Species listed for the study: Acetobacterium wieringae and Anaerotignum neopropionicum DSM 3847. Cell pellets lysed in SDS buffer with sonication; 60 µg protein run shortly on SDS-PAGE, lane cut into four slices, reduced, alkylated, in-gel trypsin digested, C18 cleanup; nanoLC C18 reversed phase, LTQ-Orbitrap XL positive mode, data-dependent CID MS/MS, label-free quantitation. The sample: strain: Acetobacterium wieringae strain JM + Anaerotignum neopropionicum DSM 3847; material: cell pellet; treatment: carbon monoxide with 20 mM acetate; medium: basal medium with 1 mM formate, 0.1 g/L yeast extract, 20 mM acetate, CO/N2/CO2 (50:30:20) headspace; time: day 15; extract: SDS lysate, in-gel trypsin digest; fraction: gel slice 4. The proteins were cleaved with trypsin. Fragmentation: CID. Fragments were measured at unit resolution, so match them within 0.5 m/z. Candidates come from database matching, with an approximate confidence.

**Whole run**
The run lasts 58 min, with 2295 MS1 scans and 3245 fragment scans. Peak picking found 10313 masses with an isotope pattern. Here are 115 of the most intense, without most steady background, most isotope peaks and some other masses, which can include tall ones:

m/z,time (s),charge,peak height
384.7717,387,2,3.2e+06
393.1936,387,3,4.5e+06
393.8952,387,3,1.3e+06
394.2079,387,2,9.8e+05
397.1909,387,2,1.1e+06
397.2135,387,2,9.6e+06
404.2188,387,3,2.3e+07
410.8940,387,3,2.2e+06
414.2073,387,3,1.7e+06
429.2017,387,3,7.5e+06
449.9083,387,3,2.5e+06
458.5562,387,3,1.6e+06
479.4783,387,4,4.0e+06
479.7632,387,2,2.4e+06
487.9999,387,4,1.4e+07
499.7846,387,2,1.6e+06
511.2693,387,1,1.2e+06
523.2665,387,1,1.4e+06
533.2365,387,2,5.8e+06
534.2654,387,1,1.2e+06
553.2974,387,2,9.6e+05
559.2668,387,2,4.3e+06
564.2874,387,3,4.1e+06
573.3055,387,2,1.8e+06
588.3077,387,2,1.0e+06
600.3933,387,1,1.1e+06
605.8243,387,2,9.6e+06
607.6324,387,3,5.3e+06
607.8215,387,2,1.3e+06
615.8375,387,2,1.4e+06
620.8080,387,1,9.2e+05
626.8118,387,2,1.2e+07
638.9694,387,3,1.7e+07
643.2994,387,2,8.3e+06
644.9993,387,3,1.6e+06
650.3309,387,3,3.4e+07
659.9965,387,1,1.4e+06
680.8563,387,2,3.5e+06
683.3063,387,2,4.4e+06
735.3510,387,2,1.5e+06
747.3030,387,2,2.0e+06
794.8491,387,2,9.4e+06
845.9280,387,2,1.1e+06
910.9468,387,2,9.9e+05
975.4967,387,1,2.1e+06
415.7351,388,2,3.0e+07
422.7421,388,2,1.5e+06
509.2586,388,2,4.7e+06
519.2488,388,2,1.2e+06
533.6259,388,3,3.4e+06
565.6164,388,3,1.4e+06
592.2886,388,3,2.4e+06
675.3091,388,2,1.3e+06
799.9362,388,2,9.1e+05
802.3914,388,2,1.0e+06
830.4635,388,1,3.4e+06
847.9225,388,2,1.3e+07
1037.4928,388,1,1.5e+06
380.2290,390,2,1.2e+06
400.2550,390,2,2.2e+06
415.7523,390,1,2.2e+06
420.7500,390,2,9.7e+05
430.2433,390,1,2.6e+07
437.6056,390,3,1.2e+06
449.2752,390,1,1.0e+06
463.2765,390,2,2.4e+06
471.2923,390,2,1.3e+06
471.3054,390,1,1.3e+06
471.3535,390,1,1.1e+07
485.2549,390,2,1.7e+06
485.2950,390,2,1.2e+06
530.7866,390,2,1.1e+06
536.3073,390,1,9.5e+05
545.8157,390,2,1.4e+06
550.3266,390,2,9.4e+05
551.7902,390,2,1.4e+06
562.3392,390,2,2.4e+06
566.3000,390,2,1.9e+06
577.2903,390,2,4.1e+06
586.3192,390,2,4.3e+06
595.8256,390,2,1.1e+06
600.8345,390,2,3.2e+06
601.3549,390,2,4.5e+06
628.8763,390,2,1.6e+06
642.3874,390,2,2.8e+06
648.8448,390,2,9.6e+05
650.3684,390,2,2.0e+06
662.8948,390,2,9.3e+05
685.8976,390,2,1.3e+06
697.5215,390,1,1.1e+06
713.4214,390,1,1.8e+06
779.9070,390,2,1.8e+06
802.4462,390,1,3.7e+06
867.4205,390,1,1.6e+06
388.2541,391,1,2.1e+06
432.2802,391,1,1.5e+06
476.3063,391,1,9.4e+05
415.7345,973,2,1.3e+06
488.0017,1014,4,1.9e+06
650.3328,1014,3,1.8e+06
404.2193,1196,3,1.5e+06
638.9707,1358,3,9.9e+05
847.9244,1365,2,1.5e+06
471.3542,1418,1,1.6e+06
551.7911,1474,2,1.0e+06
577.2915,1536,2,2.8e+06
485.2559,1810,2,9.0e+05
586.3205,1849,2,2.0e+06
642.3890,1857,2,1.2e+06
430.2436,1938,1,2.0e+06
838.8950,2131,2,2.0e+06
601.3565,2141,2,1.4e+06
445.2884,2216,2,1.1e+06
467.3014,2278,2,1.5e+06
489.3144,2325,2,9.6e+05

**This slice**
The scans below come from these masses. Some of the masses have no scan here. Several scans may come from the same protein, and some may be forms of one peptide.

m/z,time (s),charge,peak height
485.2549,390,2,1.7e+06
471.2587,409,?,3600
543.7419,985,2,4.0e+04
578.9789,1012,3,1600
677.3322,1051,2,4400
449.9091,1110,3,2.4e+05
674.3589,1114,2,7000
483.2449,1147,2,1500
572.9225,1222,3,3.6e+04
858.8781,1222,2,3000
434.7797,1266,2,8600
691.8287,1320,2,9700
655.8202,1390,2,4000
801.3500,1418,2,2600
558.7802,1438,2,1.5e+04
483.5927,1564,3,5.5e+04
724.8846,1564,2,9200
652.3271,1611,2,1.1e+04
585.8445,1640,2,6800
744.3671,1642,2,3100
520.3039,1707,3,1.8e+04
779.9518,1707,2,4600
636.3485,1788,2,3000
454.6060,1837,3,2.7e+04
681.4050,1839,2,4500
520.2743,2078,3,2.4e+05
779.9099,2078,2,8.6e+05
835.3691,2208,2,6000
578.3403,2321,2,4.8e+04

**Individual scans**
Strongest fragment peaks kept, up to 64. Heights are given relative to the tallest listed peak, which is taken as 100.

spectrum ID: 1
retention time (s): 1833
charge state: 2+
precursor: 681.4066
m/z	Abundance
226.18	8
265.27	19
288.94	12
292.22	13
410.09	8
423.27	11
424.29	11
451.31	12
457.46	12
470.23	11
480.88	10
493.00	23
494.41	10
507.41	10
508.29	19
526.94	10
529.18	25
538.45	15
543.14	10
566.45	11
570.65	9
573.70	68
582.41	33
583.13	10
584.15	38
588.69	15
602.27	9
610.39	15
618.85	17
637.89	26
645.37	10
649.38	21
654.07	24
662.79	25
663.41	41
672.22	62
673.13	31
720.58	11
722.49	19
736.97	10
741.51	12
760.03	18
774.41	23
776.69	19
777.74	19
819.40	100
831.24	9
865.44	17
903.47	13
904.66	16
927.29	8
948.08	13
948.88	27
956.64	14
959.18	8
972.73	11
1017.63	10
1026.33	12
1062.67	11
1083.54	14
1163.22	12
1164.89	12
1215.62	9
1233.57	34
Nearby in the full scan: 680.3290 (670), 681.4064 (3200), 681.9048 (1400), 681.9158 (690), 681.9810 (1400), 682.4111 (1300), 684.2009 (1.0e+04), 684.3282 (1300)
Ranking:
- VVTDKPLSVLYK - 95%
Protein: S8 family serine peptidase (FXB42_08405, A0A5D0WNY3, Acetobacterium wieringae)
Assignments:
y(7) 819.40
parent-H2O²⁺ 672.22
y(10)²⁺ 582.41
y(6) 722.49
y(2)-H2O 292.22
y(3) 423.27
y(9) 1062.67
b(5) 543.14
b(11) 1215.62

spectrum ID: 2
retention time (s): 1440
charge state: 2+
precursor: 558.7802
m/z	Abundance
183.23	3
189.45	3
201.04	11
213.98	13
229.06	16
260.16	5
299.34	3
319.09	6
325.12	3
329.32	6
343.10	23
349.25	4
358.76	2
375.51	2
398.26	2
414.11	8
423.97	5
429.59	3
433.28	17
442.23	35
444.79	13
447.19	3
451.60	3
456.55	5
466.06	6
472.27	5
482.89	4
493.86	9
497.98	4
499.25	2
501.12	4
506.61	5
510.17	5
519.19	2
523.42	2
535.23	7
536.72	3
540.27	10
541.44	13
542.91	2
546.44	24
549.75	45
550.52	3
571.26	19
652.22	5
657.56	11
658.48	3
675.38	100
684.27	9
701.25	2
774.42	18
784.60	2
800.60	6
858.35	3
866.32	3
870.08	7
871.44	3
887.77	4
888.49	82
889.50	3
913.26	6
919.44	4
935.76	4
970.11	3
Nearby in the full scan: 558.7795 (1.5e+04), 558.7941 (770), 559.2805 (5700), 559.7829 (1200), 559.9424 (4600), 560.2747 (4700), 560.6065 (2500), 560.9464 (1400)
Ranking:
- DINVELNDGK - 99%
Protein: Acid shock protein (CLNEO_09390, A0A136WH15, Anaerotignum neopropionicum)
Assignments:
y(6) 675.38
y(8) 888.49
parent-H2O²⁺ 549.75
b(4) 442.23
y(5) 546.44
b(3) 343.10
b(5) 571.26
y(7) 774.42
y(4) 433.28
b(2) 229.06
y(8)²⁺ 444.79
a(2) 201.04
b(6) 684.27
y(3) 319.09
y(8)-NH3 871.44
y(8) iso1 889.50
b(3)-H2O 325.12

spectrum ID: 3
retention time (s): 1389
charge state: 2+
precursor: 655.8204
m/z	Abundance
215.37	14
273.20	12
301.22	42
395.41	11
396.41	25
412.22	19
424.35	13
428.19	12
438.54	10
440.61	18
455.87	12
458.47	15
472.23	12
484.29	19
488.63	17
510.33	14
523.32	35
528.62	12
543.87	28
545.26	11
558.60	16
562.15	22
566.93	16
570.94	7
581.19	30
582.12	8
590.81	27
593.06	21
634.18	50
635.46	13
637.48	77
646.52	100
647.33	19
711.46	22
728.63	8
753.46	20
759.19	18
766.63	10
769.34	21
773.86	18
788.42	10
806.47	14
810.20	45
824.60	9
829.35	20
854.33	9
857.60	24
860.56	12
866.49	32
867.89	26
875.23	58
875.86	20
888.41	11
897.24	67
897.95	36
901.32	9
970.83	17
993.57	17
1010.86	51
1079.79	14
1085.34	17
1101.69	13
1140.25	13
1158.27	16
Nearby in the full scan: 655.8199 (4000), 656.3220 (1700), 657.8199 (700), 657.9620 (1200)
Ranking:
- NGELSGTSGLGYR - 40%
Protein: S8 family serine peptidase (FXB42_08405, A0A5D0WNY3, Acetobacterium wieringae), if the peptide is right
Assignments:
parent-H2O²⁺ 646.52
y(9) 897.24
y(10) 1010.86
y(8) 810.20
b(3) 301.22
y(7) 753.46
b(5)-NH3 484.29
y(10)-NH3 993.57
a(3) 273.20
y(3) 395.41

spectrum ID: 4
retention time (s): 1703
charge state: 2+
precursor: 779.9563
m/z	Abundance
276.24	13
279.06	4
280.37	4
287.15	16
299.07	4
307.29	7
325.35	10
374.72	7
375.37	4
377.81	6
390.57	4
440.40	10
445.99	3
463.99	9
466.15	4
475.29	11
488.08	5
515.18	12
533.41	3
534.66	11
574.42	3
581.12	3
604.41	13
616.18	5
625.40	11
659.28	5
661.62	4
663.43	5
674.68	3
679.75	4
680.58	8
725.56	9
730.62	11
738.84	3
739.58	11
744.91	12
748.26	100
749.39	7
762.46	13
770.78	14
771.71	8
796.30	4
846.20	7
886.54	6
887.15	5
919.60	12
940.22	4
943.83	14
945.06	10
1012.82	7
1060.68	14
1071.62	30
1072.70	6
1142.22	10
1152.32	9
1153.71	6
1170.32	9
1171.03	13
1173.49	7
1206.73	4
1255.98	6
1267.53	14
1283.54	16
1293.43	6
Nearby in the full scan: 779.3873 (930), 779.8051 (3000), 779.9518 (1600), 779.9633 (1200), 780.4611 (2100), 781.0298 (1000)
Ranking:
- M[Oxidation]KLVQGNLIATNLK - 95%
Protein: 6,7-dimethyl-8-ribityllumazine synthase (ribH, A0A136WC17, Anaerotignum neopropionicum)
Assignments:
y(10) 1071.62
y(9) 943.83
b(2) 276.24
y(4) 475.29
y(8) 886.54
y(10) iso1 1072.70
y(11)-NH3 1153.71
y(6) 659.28

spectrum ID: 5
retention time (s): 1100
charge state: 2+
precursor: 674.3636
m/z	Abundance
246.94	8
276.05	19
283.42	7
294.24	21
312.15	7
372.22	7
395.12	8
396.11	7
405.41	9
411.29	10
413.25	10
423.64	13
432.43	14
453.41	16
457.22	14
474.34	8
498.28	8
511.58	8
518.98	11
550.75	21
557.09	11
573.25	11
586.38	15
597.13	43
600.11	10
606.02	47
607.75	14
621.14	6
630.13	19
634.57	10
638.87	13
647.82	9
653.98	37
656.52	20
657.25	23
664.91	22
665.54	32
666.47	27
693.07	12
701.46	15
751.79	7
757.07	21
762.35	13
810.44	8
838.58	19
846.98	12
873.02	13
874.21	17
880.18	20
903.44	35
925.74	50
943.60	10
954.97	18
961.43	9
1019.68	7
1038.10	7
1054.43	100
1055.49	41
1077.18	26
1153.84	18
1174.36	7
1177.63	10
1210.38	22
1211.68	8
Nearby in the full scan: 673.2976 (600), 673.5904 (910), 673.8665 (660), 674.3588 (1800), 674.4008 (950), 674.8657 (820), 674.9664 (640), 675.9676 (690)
Ranking:
- HGVESHNISLVR - 99%
Protein: 6,7-dimethyl-8-ribityllumazine synthase (ribH, A0A136WC17, Anaerotignum neopropionicum)
Assignments:
y(9) 1054.43
y(8) 925.74
y(11)²⁺ 606.02
y(11)-H2O²⁺ 597.13
y(9) iso1 1055.49
parent-H2O²⁺ 665.54
b(3) 294.24
y(7) 838.58
y(10) 1153.84
y(6) 701.46
b(9)-H2O 943.60
b(9) 961.43
y(4) 474.34
b(7)-H2O²⁺ 372.22

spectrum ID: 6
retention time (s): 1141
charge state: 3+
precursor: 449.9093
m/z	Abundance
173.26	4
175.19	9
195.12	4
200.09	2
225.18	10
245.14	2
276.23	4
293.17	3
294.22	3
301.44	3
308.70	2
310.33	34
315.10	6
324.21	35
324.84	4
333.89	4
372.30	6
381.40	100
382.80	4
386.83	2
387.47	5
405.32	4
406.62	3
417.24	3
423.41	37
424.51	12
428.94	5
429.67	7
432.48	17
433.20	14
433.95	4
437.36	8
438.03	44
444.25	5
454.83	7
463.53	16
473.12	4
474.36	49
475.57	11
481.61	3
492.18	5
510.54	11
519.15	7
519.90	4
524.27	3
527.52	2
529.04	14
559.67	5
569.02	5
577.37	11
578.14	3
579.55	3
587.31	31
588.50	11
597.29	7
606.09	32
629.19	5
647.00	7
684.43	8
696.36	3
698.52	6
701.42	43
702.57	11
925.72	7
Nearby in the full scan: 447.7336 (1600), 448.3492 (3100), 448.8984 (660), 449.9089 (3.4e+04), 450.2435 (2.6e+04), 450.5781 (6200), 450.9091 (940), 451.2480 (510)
Same neutral mass as scan 5, at another charge. Shared peaks include scan 5's b(3), y(4), y(6), y(8) and y(11)²⁺.
Ranking:
- HGVESHNISLVR - 99%
Protein: 6,7-dimethyl-8-ribityllumazine synthase (ribH, A0A136WC17, Anaerotignum neopropionicum)
Assignments:
b(7)²⁺ 381.40
y(4) 474.36
b(8)²⁺ 438.03
y(6) 701.42
b(4) 423.41
b(6)²⁺ 324.21
y(11)²⁺ 606.09
y(5) or b(11)²⁺ 587.31
y(8)²⁺ 463.53
b(10)-H2O²⁺ 529.04
b(4) iso1 424.51
y(6) iso1 702.57
y(10)²⁺ 577.37
y(1) 175.19
y(8) 925.72
b(3)-H2O 276.23
b(2) 195.12
b(4)-H2O 405.32
b(3) 294.22

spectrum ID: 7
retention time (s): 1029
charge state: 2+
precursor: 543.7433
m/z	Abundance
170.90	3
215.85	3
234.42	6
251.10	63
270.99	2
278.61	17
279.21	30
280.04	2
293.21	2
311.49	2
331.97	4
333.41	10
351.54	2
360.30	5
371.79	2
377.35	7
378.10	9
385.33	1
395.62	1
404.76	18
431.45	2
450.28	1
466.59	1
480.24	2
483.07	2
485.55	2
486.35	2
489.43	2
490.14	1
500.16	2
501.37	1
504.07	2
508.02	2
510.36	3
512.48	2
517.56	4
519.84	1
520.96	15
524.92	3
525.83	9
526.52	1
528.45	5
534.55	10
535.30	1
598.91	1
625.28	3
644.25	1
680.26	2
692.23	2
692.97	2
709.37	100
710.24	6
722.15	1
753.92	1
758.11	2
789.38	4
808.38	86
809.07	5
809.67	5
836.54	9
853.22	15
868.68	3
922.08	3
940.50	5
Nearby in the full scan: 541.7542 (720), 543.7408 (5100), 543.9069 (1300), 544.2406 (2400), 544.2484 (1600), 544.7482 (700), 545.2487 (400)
Ranking:
- DYVC[Carbamidomethyl]SEVSK - 99%
Protein: 6,7-dimethyl-8-ribityllumazine synthase (ribH, A0A136WC17, Anaerotignum neopropionicum)
Assignments:
y(6) 709.37
y(7) 808.38
a(2) 251.10
b(2) 279.21
y(7)²⁺ 404.76
b(7) 853.22
y(3) 333.41
parent-H2O²⁺ 534.55
b(3) 378.10
y(6) iso1 710.24
b(8) 940.50
b(3)-H2O 360.30
b(5) 625.28

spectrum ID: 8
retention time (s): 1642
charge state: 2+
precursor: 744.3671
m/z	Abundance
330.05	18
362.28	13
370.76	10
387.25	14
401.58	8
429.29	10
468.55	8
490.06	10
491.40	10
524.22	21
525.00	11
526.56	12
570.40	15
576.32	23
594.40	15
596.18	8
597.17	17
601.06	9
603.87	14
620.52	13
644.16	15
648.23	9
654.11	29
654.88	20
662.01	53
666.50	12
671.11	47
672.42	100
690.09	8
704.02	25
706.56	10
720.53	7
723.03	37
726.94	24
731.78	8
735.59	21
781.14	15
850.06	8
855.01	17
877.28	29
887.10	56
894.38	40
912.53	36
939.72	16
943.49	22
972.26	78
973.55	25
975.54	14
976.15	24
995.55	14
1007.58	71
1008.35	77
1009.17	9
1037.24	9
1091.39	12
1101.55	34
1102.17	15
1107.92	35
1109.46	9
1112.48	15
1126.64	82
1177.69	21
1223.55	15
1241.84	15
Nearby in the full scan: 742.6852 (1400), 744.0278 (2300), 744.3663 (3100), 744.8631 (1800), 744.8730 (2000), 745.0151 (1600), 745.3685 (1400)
Ranking:
- EEKPNNSITIDVE - 90%
Protein: Acid shock protein (CLNEO_09390, A0A136WH15, Anaerotignum neopropionicum)
Assignments:
b(10) 1126.64
b(12)²⁺ or y(12)-H2O²⁺ 671.11
b(8)-H2O 894.38
b(8) 912.53
y(10) 1101.55
y(5) 576.32
parent-H2O²⁺ 735.59
a(5) 570.40
b(11)-H2O 1223.55
b(9)-H2O 995.55
b(3) 387.25
y(3) 362.28

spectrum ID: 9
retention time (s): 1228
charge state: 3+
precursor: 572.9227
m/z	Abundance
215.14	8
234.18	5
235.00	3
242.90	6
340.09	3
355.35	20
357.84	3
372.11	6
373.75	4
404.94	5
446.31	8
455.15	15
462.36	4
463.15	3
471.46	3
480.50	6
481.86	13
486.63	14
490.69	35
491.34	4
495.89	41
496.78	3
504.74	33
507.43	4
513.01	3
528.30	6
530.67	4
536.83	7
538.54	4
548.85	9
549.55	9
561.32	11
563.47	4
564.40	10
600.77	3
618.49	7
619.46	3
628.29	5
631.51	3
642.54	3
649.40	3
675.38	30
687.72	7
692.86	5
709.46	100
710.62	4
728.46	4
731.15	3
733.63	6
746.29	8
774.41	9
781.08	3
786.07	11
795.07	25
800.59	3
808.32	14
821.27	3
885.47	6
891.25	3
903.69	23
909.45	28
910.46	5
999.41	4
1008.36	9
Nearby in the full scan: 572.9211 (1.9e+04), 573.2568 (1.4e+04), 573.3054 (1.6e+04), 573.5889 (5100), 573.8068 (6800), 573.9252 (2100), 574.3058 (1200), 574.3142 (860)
Relative to scan 7, this peptide measures about 630.27 Da heavier. The peaks in common include scan 7's y(6) and y(7). Shifted by that mass: that scan's b(2) to 909.45 (b(8) here), b(3) to 1008.36 (b(9) here).
Ranking:
- GATTHYDYVC[Carbamidomethyl]SEVSK - 99%
Protein: 6,7-dimethyl-8-ribityllumazine synthase (ribH, A0A136WC17, Anaerotignum neopropionicum)
Assignments:
y(6) 709.46
b(9)-H2O²⁺ 495.89
y(12)-H2O³⁺ 490.69
b(9)²⁺ 504.74
b(8) 909.45
y(13)²⁺ 795.07
y(6)²⁺ 355.35
b(8)²⁺ 455.15
y(7) 808.32
y(8)²⁺ 486.63
b(14)²⁺ or y(13)-H2O²⁺ 786.07
y(5) 549.55
b(9) 1008.36
b(7) 746.29
b(11)²⁺ 628.29
y(2) 234.18
b(12)²⁺ 692.86
b(8) iso1 910.46
y(6) iso1 710.62
b(7)²⁺ 373.75
y(4) 462.36

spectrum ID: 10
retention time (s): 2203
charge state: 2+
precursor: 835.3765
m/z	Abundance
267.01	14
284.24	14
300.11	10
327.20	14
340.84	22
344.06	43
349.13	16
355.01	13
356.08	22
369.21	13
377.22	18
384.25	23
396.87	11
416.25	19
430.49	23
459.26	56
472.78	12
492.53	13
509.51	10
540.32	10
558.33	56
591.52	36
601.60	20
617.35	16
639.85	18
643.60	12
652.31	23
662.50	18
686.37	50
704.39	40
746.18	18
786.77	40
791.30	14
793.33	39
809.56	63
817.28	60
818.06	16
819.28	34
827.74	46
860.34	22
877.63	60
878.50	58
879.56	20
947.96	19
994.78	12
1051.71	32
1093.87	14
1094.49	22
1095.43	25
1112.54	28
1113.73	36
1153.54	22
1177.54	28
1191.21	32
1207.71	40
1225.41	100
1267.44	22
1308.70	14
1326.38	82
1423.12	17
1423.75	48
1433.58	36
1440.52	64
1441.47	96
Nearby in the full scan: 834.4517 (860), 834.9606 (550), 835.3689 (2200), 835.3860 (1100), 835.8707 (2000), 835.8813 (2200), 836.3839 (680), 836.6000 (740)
Ranking:
- GTPFDTSGDSFITNPN - 90%
Protein: S8 family serine peptidase (FXB42_08405, A0A5D0WNY3, Acetobacterium wieringae)
Assignments:
b(12) 1225.41
b(13) 1326.38
b(14) 1440.52
y(5) 558.33
y(3) 344.06
y(10) 1051.71
b(11) 1112.54
y(12) 1267.44
b(11)-H2O 1094.49
b(9)-H2O 860.34

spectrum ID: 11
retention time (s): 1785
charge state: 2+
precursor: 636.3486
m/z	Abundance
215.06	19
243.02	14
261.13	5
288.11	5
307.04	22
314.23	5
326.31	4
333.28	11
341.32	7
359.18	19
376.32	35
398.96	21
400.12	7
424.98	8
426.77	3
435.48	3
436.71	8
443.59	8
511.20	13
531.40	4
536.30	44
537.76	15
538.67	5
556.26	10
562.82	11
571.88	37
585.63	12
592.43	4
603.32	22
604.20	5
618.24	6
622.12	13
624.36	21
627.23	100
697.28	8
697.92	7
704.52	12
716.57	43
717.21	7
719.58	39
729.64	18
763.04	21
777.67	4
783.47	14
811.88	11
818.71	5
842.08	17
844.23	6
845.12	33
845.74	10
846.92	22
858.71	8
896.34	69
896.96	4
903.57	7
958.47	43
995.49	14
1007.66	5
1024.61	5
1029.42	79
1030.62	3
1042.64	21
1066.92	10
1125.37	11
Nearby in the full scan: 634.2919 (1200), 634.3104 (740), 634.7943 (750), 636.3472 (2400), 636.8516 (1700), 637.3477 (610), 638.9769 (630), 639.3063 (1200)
Ranking:
- LEAIEIQVDNK - 95%
Protein: CHAP domain-containing protein (FXB42_10125, A0A5D0WKJ6, Acetobacterium wieringae)
Assignments:
parent-H2O²⁺ 627.23
y(9) 1029.42
b(8) 896.34
y(8) 958.47
y(6) 716.57
y(3) 376.32
y(7) 845.12
y(5) 603.32
y(3)-NH3 or y(6)²⁺ 359.18
a(2) 215.06
b(2) 243.02
b(10) 1125.37
b(5) 556.26
y(5) iso1 604.20
b(3) 314.23
y(2) 261.13

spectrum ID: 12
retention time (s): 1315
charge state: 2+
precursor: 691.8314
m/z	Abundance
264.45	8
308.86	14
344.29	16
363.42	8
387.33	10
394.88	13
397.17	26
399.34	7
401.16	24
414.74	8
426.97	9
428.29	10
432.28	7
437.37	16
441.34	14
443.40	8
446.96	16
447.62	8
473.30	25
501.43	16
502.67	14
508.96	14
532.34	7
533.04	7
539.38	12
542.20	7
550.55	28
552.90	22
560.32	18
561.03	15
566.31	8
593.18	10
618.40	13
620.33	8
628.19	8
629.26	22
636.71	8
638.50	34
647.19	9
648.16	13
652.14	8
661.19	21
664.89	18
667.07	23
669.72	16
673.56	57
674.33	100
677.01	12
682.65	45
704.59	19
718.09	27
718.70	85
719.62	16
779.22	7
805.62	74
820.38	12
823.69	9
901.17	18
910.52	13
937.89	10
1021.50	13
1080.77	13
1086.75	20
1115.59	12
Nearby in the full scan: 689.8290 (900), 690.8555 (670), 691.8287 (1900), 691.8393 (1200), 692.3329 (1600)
Ranking:
- YDGELSGTSGAGLR - 90%
Protein: S8 family serine peptidase (FXB42_08405, A0A5D0WNY3, Acetobacterium wieringae)
Assignments:
y(8) 718.70
y(9) 805.62
parent-H2O²⁺ 682.65
y(5) 473.30
y(12)²⁺ 552.90
y(7) 661.19
y(6) or b(5)-H2O 560.32
y(8) iso1 719.62
b(9) 910.52
b(6)-H2O 647.19
y(4)-NH3 399.34
y(6)-H2O 542.20

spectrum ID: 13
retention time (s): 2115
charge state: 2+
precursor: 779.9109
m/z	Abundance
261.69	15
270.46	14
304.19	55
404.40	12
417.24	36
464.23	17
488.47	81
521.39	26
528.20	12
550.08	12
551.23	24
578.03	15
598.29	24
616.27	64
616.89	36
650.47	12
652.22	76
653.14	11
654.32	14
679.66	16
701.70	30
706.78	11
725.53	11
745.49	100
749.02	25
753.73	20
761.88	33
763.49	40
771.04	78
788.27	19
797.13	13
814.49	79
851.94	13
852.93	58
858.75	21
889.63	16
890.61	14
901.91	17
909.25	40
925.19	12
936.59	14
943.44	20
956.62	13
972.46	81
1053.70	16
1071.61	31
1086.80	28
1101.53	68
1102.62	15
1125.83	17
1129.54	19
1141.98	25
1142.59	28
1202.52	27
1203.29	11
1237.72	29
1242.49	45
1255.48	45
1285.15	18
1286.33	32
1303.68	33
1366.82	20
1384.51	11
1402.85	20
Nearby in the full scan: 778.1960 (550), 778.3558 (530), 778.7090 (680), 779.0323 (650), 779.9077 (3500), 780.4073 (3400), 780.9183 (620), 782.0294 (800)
Ranking:
- GVVTTENIEQAIER - 99%
Protein: 6,7-dimethyl-8-ribityllumazine synthase (ribH, A0A136WC17, Anaerotignum neopropionicum)
Assignments:
y(6) 745.49
y(8) 972.46
y(4) 488.47
b(8) 814.49
parent-H2O²⁺ 771.04
y(11)²⁺ 652.22
y(9) 1101.53
y(5) 616.27
y(2) 304.19
b(12) 1255.48
y(3) 417.24
y(11) 1303.68
b(10) 1071.61
b(12)-H2O 1237.72
b(11) 1142.59
y(10) 1202.52
y(5)-H2O 598.29
y(9)²⁺ 551.23
y(12) 1402.85
b(9) 943.44
b(13)-H2O 1366.82
y(9) iso1 1102.62

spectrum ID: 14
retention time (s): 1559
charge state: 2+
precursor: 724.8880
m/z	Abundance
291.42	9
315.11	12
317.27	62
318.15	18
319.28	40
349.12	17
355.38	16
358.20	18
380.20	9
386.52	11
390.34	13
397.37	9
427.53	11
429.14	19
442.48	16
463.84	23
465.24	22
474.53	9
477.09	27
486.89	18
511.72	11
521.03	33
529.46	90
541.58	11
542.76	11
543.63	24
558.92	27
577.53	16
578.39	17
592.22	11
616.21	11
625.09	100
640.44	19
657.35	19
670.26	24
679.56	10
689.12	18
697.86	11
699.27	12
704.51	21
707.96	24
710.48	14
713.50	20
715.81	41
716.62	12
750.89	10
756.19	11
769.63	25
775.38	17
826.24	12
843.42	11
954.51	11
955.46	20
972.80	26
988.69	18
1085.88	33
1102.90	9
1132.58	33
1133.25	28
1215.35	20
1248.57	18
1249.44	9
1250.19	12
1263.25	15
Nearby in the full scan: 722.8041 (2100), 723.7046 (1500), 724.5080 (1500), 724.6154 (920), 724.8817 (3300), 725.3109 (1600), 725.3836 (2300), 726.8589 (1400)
Ranking:
- SIYLEDAKPDGIK - 99%
Protein: Acid shock protein (CLNEO_09390, A0A136WH15, Anaerotignum neopropionicum)
Assignments:
y(11)²⁺ 625.09
y(5) 529.46
y(3) 317.27
parent-H2O²⁺ 715.81
b(10) 1132.58
y(10) 1085.88
y(10)²⁺ 543.63
y(6) 657.35
y(6)-NH3 640.44
y(11) 1248.57
y(9)²⁺ 486.89
a(5) 578.39
y(7)-H2O 710.48
y(8) 843.42
y(9)-H2O 954.51
y(11) iso1 1249.44

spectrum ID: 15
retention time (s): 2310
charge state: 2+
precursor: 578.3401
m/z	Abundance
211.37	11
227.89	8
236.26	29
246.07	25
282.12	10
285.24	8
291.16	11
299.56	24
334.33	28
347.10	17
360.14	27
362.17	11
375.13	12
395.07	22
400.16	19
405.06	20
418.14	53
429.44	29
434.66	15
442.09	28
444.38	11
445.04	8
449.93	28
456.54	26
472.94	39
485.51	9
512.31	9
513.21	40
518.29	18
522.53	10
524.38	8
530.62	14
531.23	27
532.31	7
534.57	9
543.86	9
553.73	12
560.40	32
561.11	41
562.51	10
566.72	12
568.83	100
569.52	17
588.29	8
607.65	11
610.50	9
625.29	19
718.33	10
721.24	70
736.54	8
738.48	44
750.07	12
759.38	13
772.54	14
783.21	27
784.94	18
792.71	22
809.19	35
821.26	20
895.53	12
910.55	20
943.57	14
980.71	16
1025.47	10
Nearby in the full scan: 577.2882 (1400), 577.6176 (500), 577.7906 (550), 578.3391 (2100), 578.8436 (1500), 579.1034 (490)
Ranking:
- LVQGNLIATNL - 99%
Protein: 6,7-dimethyl-8-ribityllumazine synthase (ribH, A0A136WC17, Anaerotignum neopropionicum)
Assignments:
y(4) 418.14
b(7) 738.48
b(8) 809.19
y(5) 531.23
y(2) 246.07
b(9) 910.55
y(4)-H2O 400.16
b(6) 625.29
parent-H2O²⁺ 569.52
y(3) 347.10
y(9) 943.57
y(10)-NH3 1025.47
b(5) 512.31
y(5) iso1 532.31

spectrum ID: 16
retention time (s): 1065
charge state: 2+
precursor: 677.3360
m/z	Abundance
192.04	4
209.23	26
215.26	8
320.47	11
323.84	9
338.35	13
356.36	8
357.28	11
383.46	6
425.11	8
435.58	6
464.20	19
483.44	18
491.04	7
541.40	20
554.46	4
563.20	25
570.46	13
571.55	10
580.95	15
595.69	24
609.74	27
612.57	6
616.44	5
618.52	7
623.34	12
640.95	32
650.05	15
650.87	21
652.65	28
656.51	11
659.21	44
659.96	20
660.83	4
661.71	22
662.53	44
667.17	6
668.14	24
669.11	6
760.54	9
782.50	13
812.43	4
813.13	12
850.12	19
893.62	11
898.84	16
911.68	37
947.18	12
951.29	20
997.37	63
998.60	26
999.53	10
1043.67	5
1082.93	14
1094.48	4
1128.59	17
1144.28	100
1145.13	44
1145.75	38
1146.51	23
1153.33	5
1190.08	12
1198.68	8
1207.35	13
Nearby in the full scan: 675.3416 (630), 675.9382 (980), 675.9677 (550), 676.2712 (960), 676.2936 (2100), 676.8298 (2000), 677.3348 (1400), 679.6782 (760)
Ranking: none found

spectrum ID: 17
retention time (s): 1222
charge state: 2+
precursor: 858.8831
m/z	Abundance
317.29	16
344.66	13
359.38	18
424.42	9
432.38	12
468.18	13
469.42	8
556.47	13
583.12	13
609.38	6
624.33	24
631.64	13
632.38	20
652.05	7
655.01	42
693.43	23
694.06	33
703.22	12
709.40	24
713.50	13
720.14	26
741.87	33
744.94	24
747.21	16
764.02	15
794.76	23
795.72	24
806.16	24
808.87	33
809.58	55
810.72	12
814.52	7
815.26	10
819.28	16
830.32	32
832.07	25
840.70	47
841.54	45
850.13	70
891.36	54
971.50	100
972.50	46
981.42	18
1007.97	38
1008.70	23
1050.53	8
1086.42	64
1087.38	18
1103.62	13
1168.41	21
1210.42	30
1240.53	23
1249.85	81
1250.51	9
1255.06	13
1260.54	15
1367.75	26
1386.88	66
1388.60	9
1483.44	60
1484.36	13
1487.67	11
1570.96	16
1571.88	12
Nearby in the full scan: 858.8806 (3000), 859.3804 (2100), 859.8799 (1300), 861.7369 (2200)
Compared with scan 7, the neutral mass is about 630.28 Da heavier. Shared peaks include that scan's y(6). Moved by the same mass: that scan's b(3) to 1008.70 (b(9) here), b(7) to 1483.44 (b(13) here).
Ranking:
- GATTHYDYVC[Carbamidomethyl]SEVSK - 99%
Protein: 6,7-dimethyl-8-ribityllumazine synthase (ribH, A0A136WC17, Anaerotignum neopropionicum)
Assignments:
y(8) 971.50
y(10) 1249.85
parent-H2O²⁺ 850.13
y(11) 1386.88
y(9) 1086.42
b(13) 1483.44
b(8)-H2O 891.36
y(8) iso1 972.50
y(11)²⁺ 694.06
y(14)²⁺ 830.32
y(6) 709.40
b(9) 1008.70
b(10) 1168.41
y(9) iso1 1087.38
b(5) 468.18
b(13) iso1 1484.36
y(12) 1487.67

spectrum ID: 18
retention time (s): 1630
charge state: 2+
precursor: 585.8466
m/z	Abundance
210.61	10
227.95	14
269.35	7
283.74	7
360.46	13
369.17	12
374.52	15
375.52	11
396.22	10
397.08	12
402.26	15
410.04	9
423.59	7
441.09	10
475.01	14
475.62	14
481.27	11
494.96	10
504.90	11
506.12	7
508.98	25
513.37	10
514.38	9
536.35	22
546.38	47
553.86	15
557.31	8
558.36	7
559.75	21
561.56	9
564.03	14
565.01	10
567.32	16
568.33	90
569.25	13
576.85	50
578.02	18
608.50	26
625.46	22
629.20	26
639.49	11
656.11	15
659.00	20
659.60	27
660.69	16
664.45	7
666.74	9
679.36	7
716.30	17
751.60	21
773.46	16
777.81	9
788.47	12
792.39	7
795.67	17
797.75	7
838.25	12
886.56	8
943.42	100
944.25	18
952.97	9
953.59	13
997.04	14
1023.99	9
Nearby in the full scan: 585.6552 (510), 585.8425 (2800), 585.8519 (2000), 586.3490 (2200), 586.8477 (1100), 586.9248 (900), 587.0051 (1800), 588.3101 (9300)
Relative to scan 4, the neutral mass is about 388.22 Da lighter. The peaks in common include that scan's y(6), y(8) and y(9).
Ranking:
- VQGNLIATNLK - 98%
Protein: 6,7-dimethyl-8-ribityllumazine synthase (ribH, A0A136WC17, Anaerotignum neopropionicum)
Assignments:
y(9) 943.42
parent-H2O²⁺ 576.85
y(5) 546.38
y(6) 659.60
b(6)-NH3 608.50
y(10)²⁺ 536.35
b(6) 625.46
y(9) iso1 944.25
y(3) 374.52
y(8) 886.56
b(8) 797.75
b(7)-NH3 679.36

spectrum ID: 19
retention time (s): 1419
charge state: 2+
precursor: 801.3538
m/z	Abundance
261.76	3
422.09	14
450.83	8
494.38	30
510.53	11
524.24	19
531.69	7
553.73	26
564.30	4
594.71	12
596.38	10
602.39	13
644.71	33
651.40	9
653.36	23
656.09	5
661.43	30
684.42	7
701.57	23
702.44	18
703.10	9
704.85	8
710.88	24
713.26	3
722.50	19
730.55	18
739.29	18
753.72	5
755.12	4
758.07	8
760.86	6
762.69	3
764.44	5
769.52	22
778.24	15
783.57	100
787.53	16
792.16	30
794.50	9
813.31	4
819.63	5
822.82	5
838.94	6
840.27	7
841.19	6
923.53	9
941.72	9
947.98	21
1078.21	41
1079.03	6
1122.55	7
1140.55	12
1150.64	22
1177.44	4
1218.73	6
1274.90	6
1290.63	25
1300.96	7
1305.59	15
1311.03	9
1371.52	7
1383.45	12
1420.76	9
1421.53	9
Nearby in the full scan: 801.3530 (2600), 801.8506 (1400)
Ranking:
- SITC[Carbamidomethyl]SYQTHVQDY - 99%
Protein: CHAP domain-containing protein (FXB42_10125, A0A5D0WKJ6, Acetobacterium wieringae)
Assignments:
b(9) 1078.21
parent-H2O²⁺ 792.16
y(5) 661.43
b(12)²⁺ 710.88
b(11)²⁺ 653.36
y(11)²⁺ 701.57
y(4) 524.24
b(11) 1305.59
y(9) 1140.55
b(12) 1420.76
b(8)-H2O 923.53
y(12)²⁺ 758.07
a(6) 684.42
y(9)-H2O 1122.55
b(7) 840.27
b(9) iso1 1079.03
b(10) 1177.44

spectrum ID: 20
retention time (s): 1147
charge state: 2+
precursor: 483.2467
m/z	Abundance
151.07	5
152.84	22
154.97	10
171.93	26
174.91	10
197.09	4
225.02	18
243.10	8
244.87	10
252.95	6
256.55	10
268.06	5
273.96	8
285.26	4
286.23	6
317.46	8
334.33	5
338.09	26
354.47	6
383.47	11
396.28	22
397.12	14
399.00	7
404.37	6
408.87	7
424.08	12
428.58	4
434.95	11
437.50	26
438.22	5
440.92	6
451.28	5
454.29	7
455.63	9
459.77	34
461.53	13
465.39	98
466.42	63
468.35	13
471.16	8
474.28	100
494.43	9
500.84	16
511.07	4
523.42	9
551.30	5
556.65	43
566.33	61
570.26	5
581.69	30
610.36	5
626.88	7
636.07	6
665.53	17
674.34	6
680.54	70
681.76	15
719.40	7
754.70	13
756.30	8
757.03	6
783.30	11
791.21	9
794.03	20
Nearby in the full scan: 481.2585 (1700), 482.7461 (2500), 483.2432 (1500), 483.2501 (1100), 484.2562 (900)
Ranking:
- GNLNEVYR picked at isotope +1 - 90%
Assignments:
y(5) 680.54
y(4) 566.33
b(2) 171.93
y(3) 437.50
y(2) 338.09
b(2)-NH3 154.97
y(1) 174.91
y(7)²⁺ 454.29
b(6)-NH3 610.36
b(3)-NH3 268.06
b(3) 285.26

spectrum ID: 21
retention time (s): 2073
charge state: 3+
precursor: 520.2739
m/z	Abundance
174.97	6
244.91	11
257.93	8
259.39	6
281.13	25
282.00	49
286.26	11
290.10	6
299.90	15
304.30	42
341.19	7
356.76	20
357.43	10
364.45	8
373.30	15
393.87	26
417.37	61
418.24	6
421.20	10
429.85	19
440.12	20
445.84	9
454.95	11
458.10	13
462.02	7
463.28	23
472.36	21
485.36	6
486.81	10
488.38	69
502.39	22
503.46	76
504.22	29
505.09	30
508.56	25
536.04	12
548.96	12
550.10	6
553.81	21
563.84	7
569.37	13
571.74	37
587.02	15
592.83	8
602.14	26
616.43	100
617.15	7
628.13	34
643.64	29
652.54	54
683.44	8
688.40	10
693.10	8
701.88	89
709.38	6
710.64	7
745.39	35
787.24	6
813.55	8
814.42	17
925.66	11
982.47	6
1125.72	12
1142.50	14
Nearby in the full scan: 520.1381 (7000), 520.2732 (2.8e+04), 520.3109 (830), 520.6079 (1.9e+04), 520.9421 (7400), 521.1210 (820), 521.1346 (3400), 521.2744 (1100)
Same neutral mass as scan 13, at another charge. Recurring here: that scan's b(8), b(11), y(2), y(3), y(4), y(5), y(6) and y(11)²⁺.
Ranking:
- GVVTTENIEQAIER - 99%
Protein: 6,7-dimethyl-8-ribityllumazine synthase (ribH, A0A136WC17, Anaerotignum neopropionicum)
Assignments:
y(5) 616.43
y(12)²⁺ 701.88
y(4) 488.38
y(3) 417.37
y(11)²⁺ 652.54
y(2) 304.30
b(11)²⁺ 571.74
y(6) 745.39
b(12)²⁺ 628.13
y(11)-H2O²⁺ 643.64
y(10)²⁺ 602.14
b(9)-H2O²⁺ 463.28
b(9)²⁺ 472.36
y(7)²⁺ 429.85
b(8) 814.42
y(6)²⁺ 373.30
b(11) 1142.50
b(6)-H2O 569.37
y(4)²⁺ 244.91
y(2)-H2O 286.26
b(4) 357.43
y(8)²⁺ 486.81
b(7)-H2O 683.44
y(10)-H2O²⁺ 592.83
y(3) iso1 418.24

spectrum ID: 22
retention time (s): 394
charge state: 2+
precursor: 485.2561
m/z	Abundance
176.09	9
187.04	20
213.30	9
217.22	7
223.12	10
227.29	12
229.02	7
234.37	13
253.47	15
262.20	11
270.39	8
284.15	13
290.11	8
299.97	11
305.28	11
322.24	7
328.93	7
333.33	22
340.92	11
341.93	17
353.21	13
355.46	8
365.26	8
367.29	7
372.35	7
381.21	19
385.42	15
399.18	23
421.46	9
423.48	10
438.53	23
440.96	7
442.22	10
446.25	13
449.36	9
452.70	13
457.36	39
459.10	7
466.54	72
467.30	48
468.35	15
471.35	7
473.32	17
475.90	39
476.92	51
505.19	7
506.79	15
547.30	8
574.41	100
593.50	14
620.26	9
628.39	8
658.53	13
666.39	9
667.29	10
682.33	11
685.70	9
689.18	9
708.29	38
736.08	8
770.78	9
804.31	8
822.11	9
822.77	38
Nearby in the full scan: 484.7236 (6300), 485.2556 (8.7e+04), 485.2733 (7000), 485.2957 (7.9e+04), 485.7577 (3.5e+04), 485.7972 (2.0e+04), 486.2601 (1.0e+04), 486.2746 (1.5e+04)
Ranking:
- FNDFIVSK - 99%
Protein: 6,7-dimethyl-8-ribityllumazine synthase (ribH, A0A136WC17, Anaerotignum neopropionicum)
Assignments:
parent-H2O²⁺ 475.90
y(6) 708.29
y(7) 822.77
y(3) 333.33
y(5) 593.50
y(2) or a(2) 234.37
y(4) 446.25
b(2) 262.20
y(2)-NH3 217.22

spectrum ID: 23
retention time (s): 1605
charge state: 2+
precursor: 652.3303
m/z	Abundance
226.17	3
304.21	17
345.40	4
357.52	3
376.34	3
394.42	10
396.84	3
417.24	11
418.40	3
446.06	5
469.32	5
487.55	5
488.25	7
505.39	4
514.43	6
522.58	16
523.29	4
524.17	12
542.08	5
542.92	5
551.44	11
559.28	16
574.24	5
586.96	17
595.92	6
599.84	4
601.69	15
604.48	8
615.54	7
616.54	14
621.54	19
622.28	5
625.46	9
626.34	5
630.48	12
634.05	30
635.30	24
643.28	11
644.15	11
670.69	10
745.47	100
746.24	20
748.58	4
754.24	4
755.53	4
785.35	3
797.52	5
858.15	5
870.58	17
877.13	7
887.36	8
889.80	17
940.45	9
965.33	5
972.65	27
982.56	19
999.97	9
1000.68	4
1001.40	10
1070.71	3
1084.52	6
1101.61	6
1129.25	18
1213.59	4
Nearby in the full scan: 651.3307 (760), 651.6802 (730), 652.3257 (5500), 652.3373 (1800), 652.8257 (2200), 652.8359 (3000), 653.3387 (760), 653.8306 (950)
Relative to scan 21, the neutral mass is about 255.15 Da lighter. Shared peaks include scan 21's y(3), y(4), y(5) and y(6). Moved by the same mass: scan 21's b(8) to 559.28 (b(5) here), b(11) to 887.36 (b(8) here).
Ranking:
- TTENIEQAIER - 99%
Protein: 6,7-dimethyl-8-ribityllumazine synthase (ribH, A0A136WC17, Anaerotignum neopropionicum)
Assignments:
y(6) 745.47
y(8) 972.65
b(9)-H2O 982.56
y(2) or a(3) 304.21
b(5) 559.28
y(5) 616.54
parent-H2O²⁺ 643.28
y(9)²⁺ 551.44
y(3) 417.24
b(8) 887.36
y(4) 488.25
y(9)-NH3 1084.52
b(9) 1000.68
y(3) iso1 418.40

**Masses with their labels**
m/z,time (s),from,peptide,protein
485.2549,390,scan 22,FNDFIVSK,ribH
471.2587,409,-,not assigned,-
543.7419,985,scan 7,DYVC[Carbamidomethyl]SEVSK,ribH
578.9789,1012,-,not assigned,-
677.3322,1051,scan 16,not assigned,-
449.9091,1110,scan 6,HGVESHNISLVR,ribH
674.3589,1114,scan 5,HGVESHNISLVR,ribH
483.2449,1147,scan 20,GNLNEVYR picked at isotope +1,-
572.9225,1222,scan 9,GATTHYDYVC[Carbamidomethyl]SEVSK,ribH
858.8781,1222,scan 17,GATTHYDYVC[Carbamidomethyl]SEVSK,ribH
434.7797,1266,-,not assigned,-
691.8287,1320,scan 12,YDGELSGTSGAGLR,S8 family serine peptidase (A0A5D0WNY3)
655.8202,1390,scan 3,NGELSGTSGLGYR (only a guess),"S8 family serine peptidase (A0A5D0WNY3), if the peptide is right"
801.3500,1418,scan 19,SITC[Carbamidomethyl]SYQTHVQDY,CHAP domain-containing protein (A0A5D0WKJ6)
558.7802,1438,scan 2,DINVELNDGK,Acid shock protein (A0A136WH15)
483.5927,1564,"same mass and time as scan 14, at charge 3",SIYLEDAKPDGIK,Acid shock protein (A0A136WH15)
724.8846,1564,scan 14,SIYLEDAKPDGIK,Acid shock protein (A0A136WH15)
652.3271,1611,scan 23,TTENIEQAIER,ribH
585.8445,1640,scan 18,VQGNLIATNLK,ribH
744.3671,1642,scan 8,EEKPNNSITIDVE,Acid shock protein (A0A136WH15)
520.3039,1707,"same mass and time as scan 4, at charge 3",M[Oxidation]KLVQGNLIATNLK,ribH
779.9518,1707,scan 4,M[Oxidation]KLVQGNLIATNLK,ribH
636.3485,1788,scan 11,LEAIEIQVDNK,CHAP domain-containing protein (A0A5D0WKJ6)
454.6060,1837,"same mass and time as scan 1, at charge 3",VVTDKPLSVLYK,S8 family serine peptidase (A0A5D0WNY3)
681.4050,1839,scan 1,VVTDKPLSVLYK,S8 family serine peptidase (A0A5D0WNY3)
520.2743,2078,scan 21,GVVTTENIEQAIER,ribH
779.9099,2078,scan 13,GVVTTENIEQAIER,ribH
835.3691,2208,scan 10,GTPFDTSGDSFITNPN,S8 family serine peptidase (A0A5D0WNY3)
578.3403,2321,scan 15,LVQGNLIATNL,ribH

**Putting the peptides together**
- Scans 1, 10 and 12: 3 peptides of S8 family serine peptidase (FXB42_08405, A0A5D0WNY3, Acetobacterium wieringae). These scans cover residues 430-441, 501-514 and 573-588 of its 588 residues. Scan 3 may belong here too.
- Scans 2, 8 and 14: 3 peptides of Acid shock protein (CLNEO_09390, A0A136WH15, Anaerotignum neopropionicum). These scans cover residues 70-79, 110-122 and 137-149 of its 149 residues.
- Scans 4, 5, 6, 7, 9, 13, 15, 17, 18, 21, 22 and 23: 9 peptides of 6,7-dimethyl-8-ribityllumazine synthase (ribH, A0A136WC17, Anaerotignum neopropionicum). These scans cover residues 1-14, 22-29, 41-52, 84-98 and 114-127 of its 158 residues.
- Scans 11 and 19: 2 peptides of CHAP domain-containing protein (FXB42_10125, A0A5D0WKJ6, Acetobacterium wieringae). These scans cover residues 324-336 and 357-367 of its 476 residues.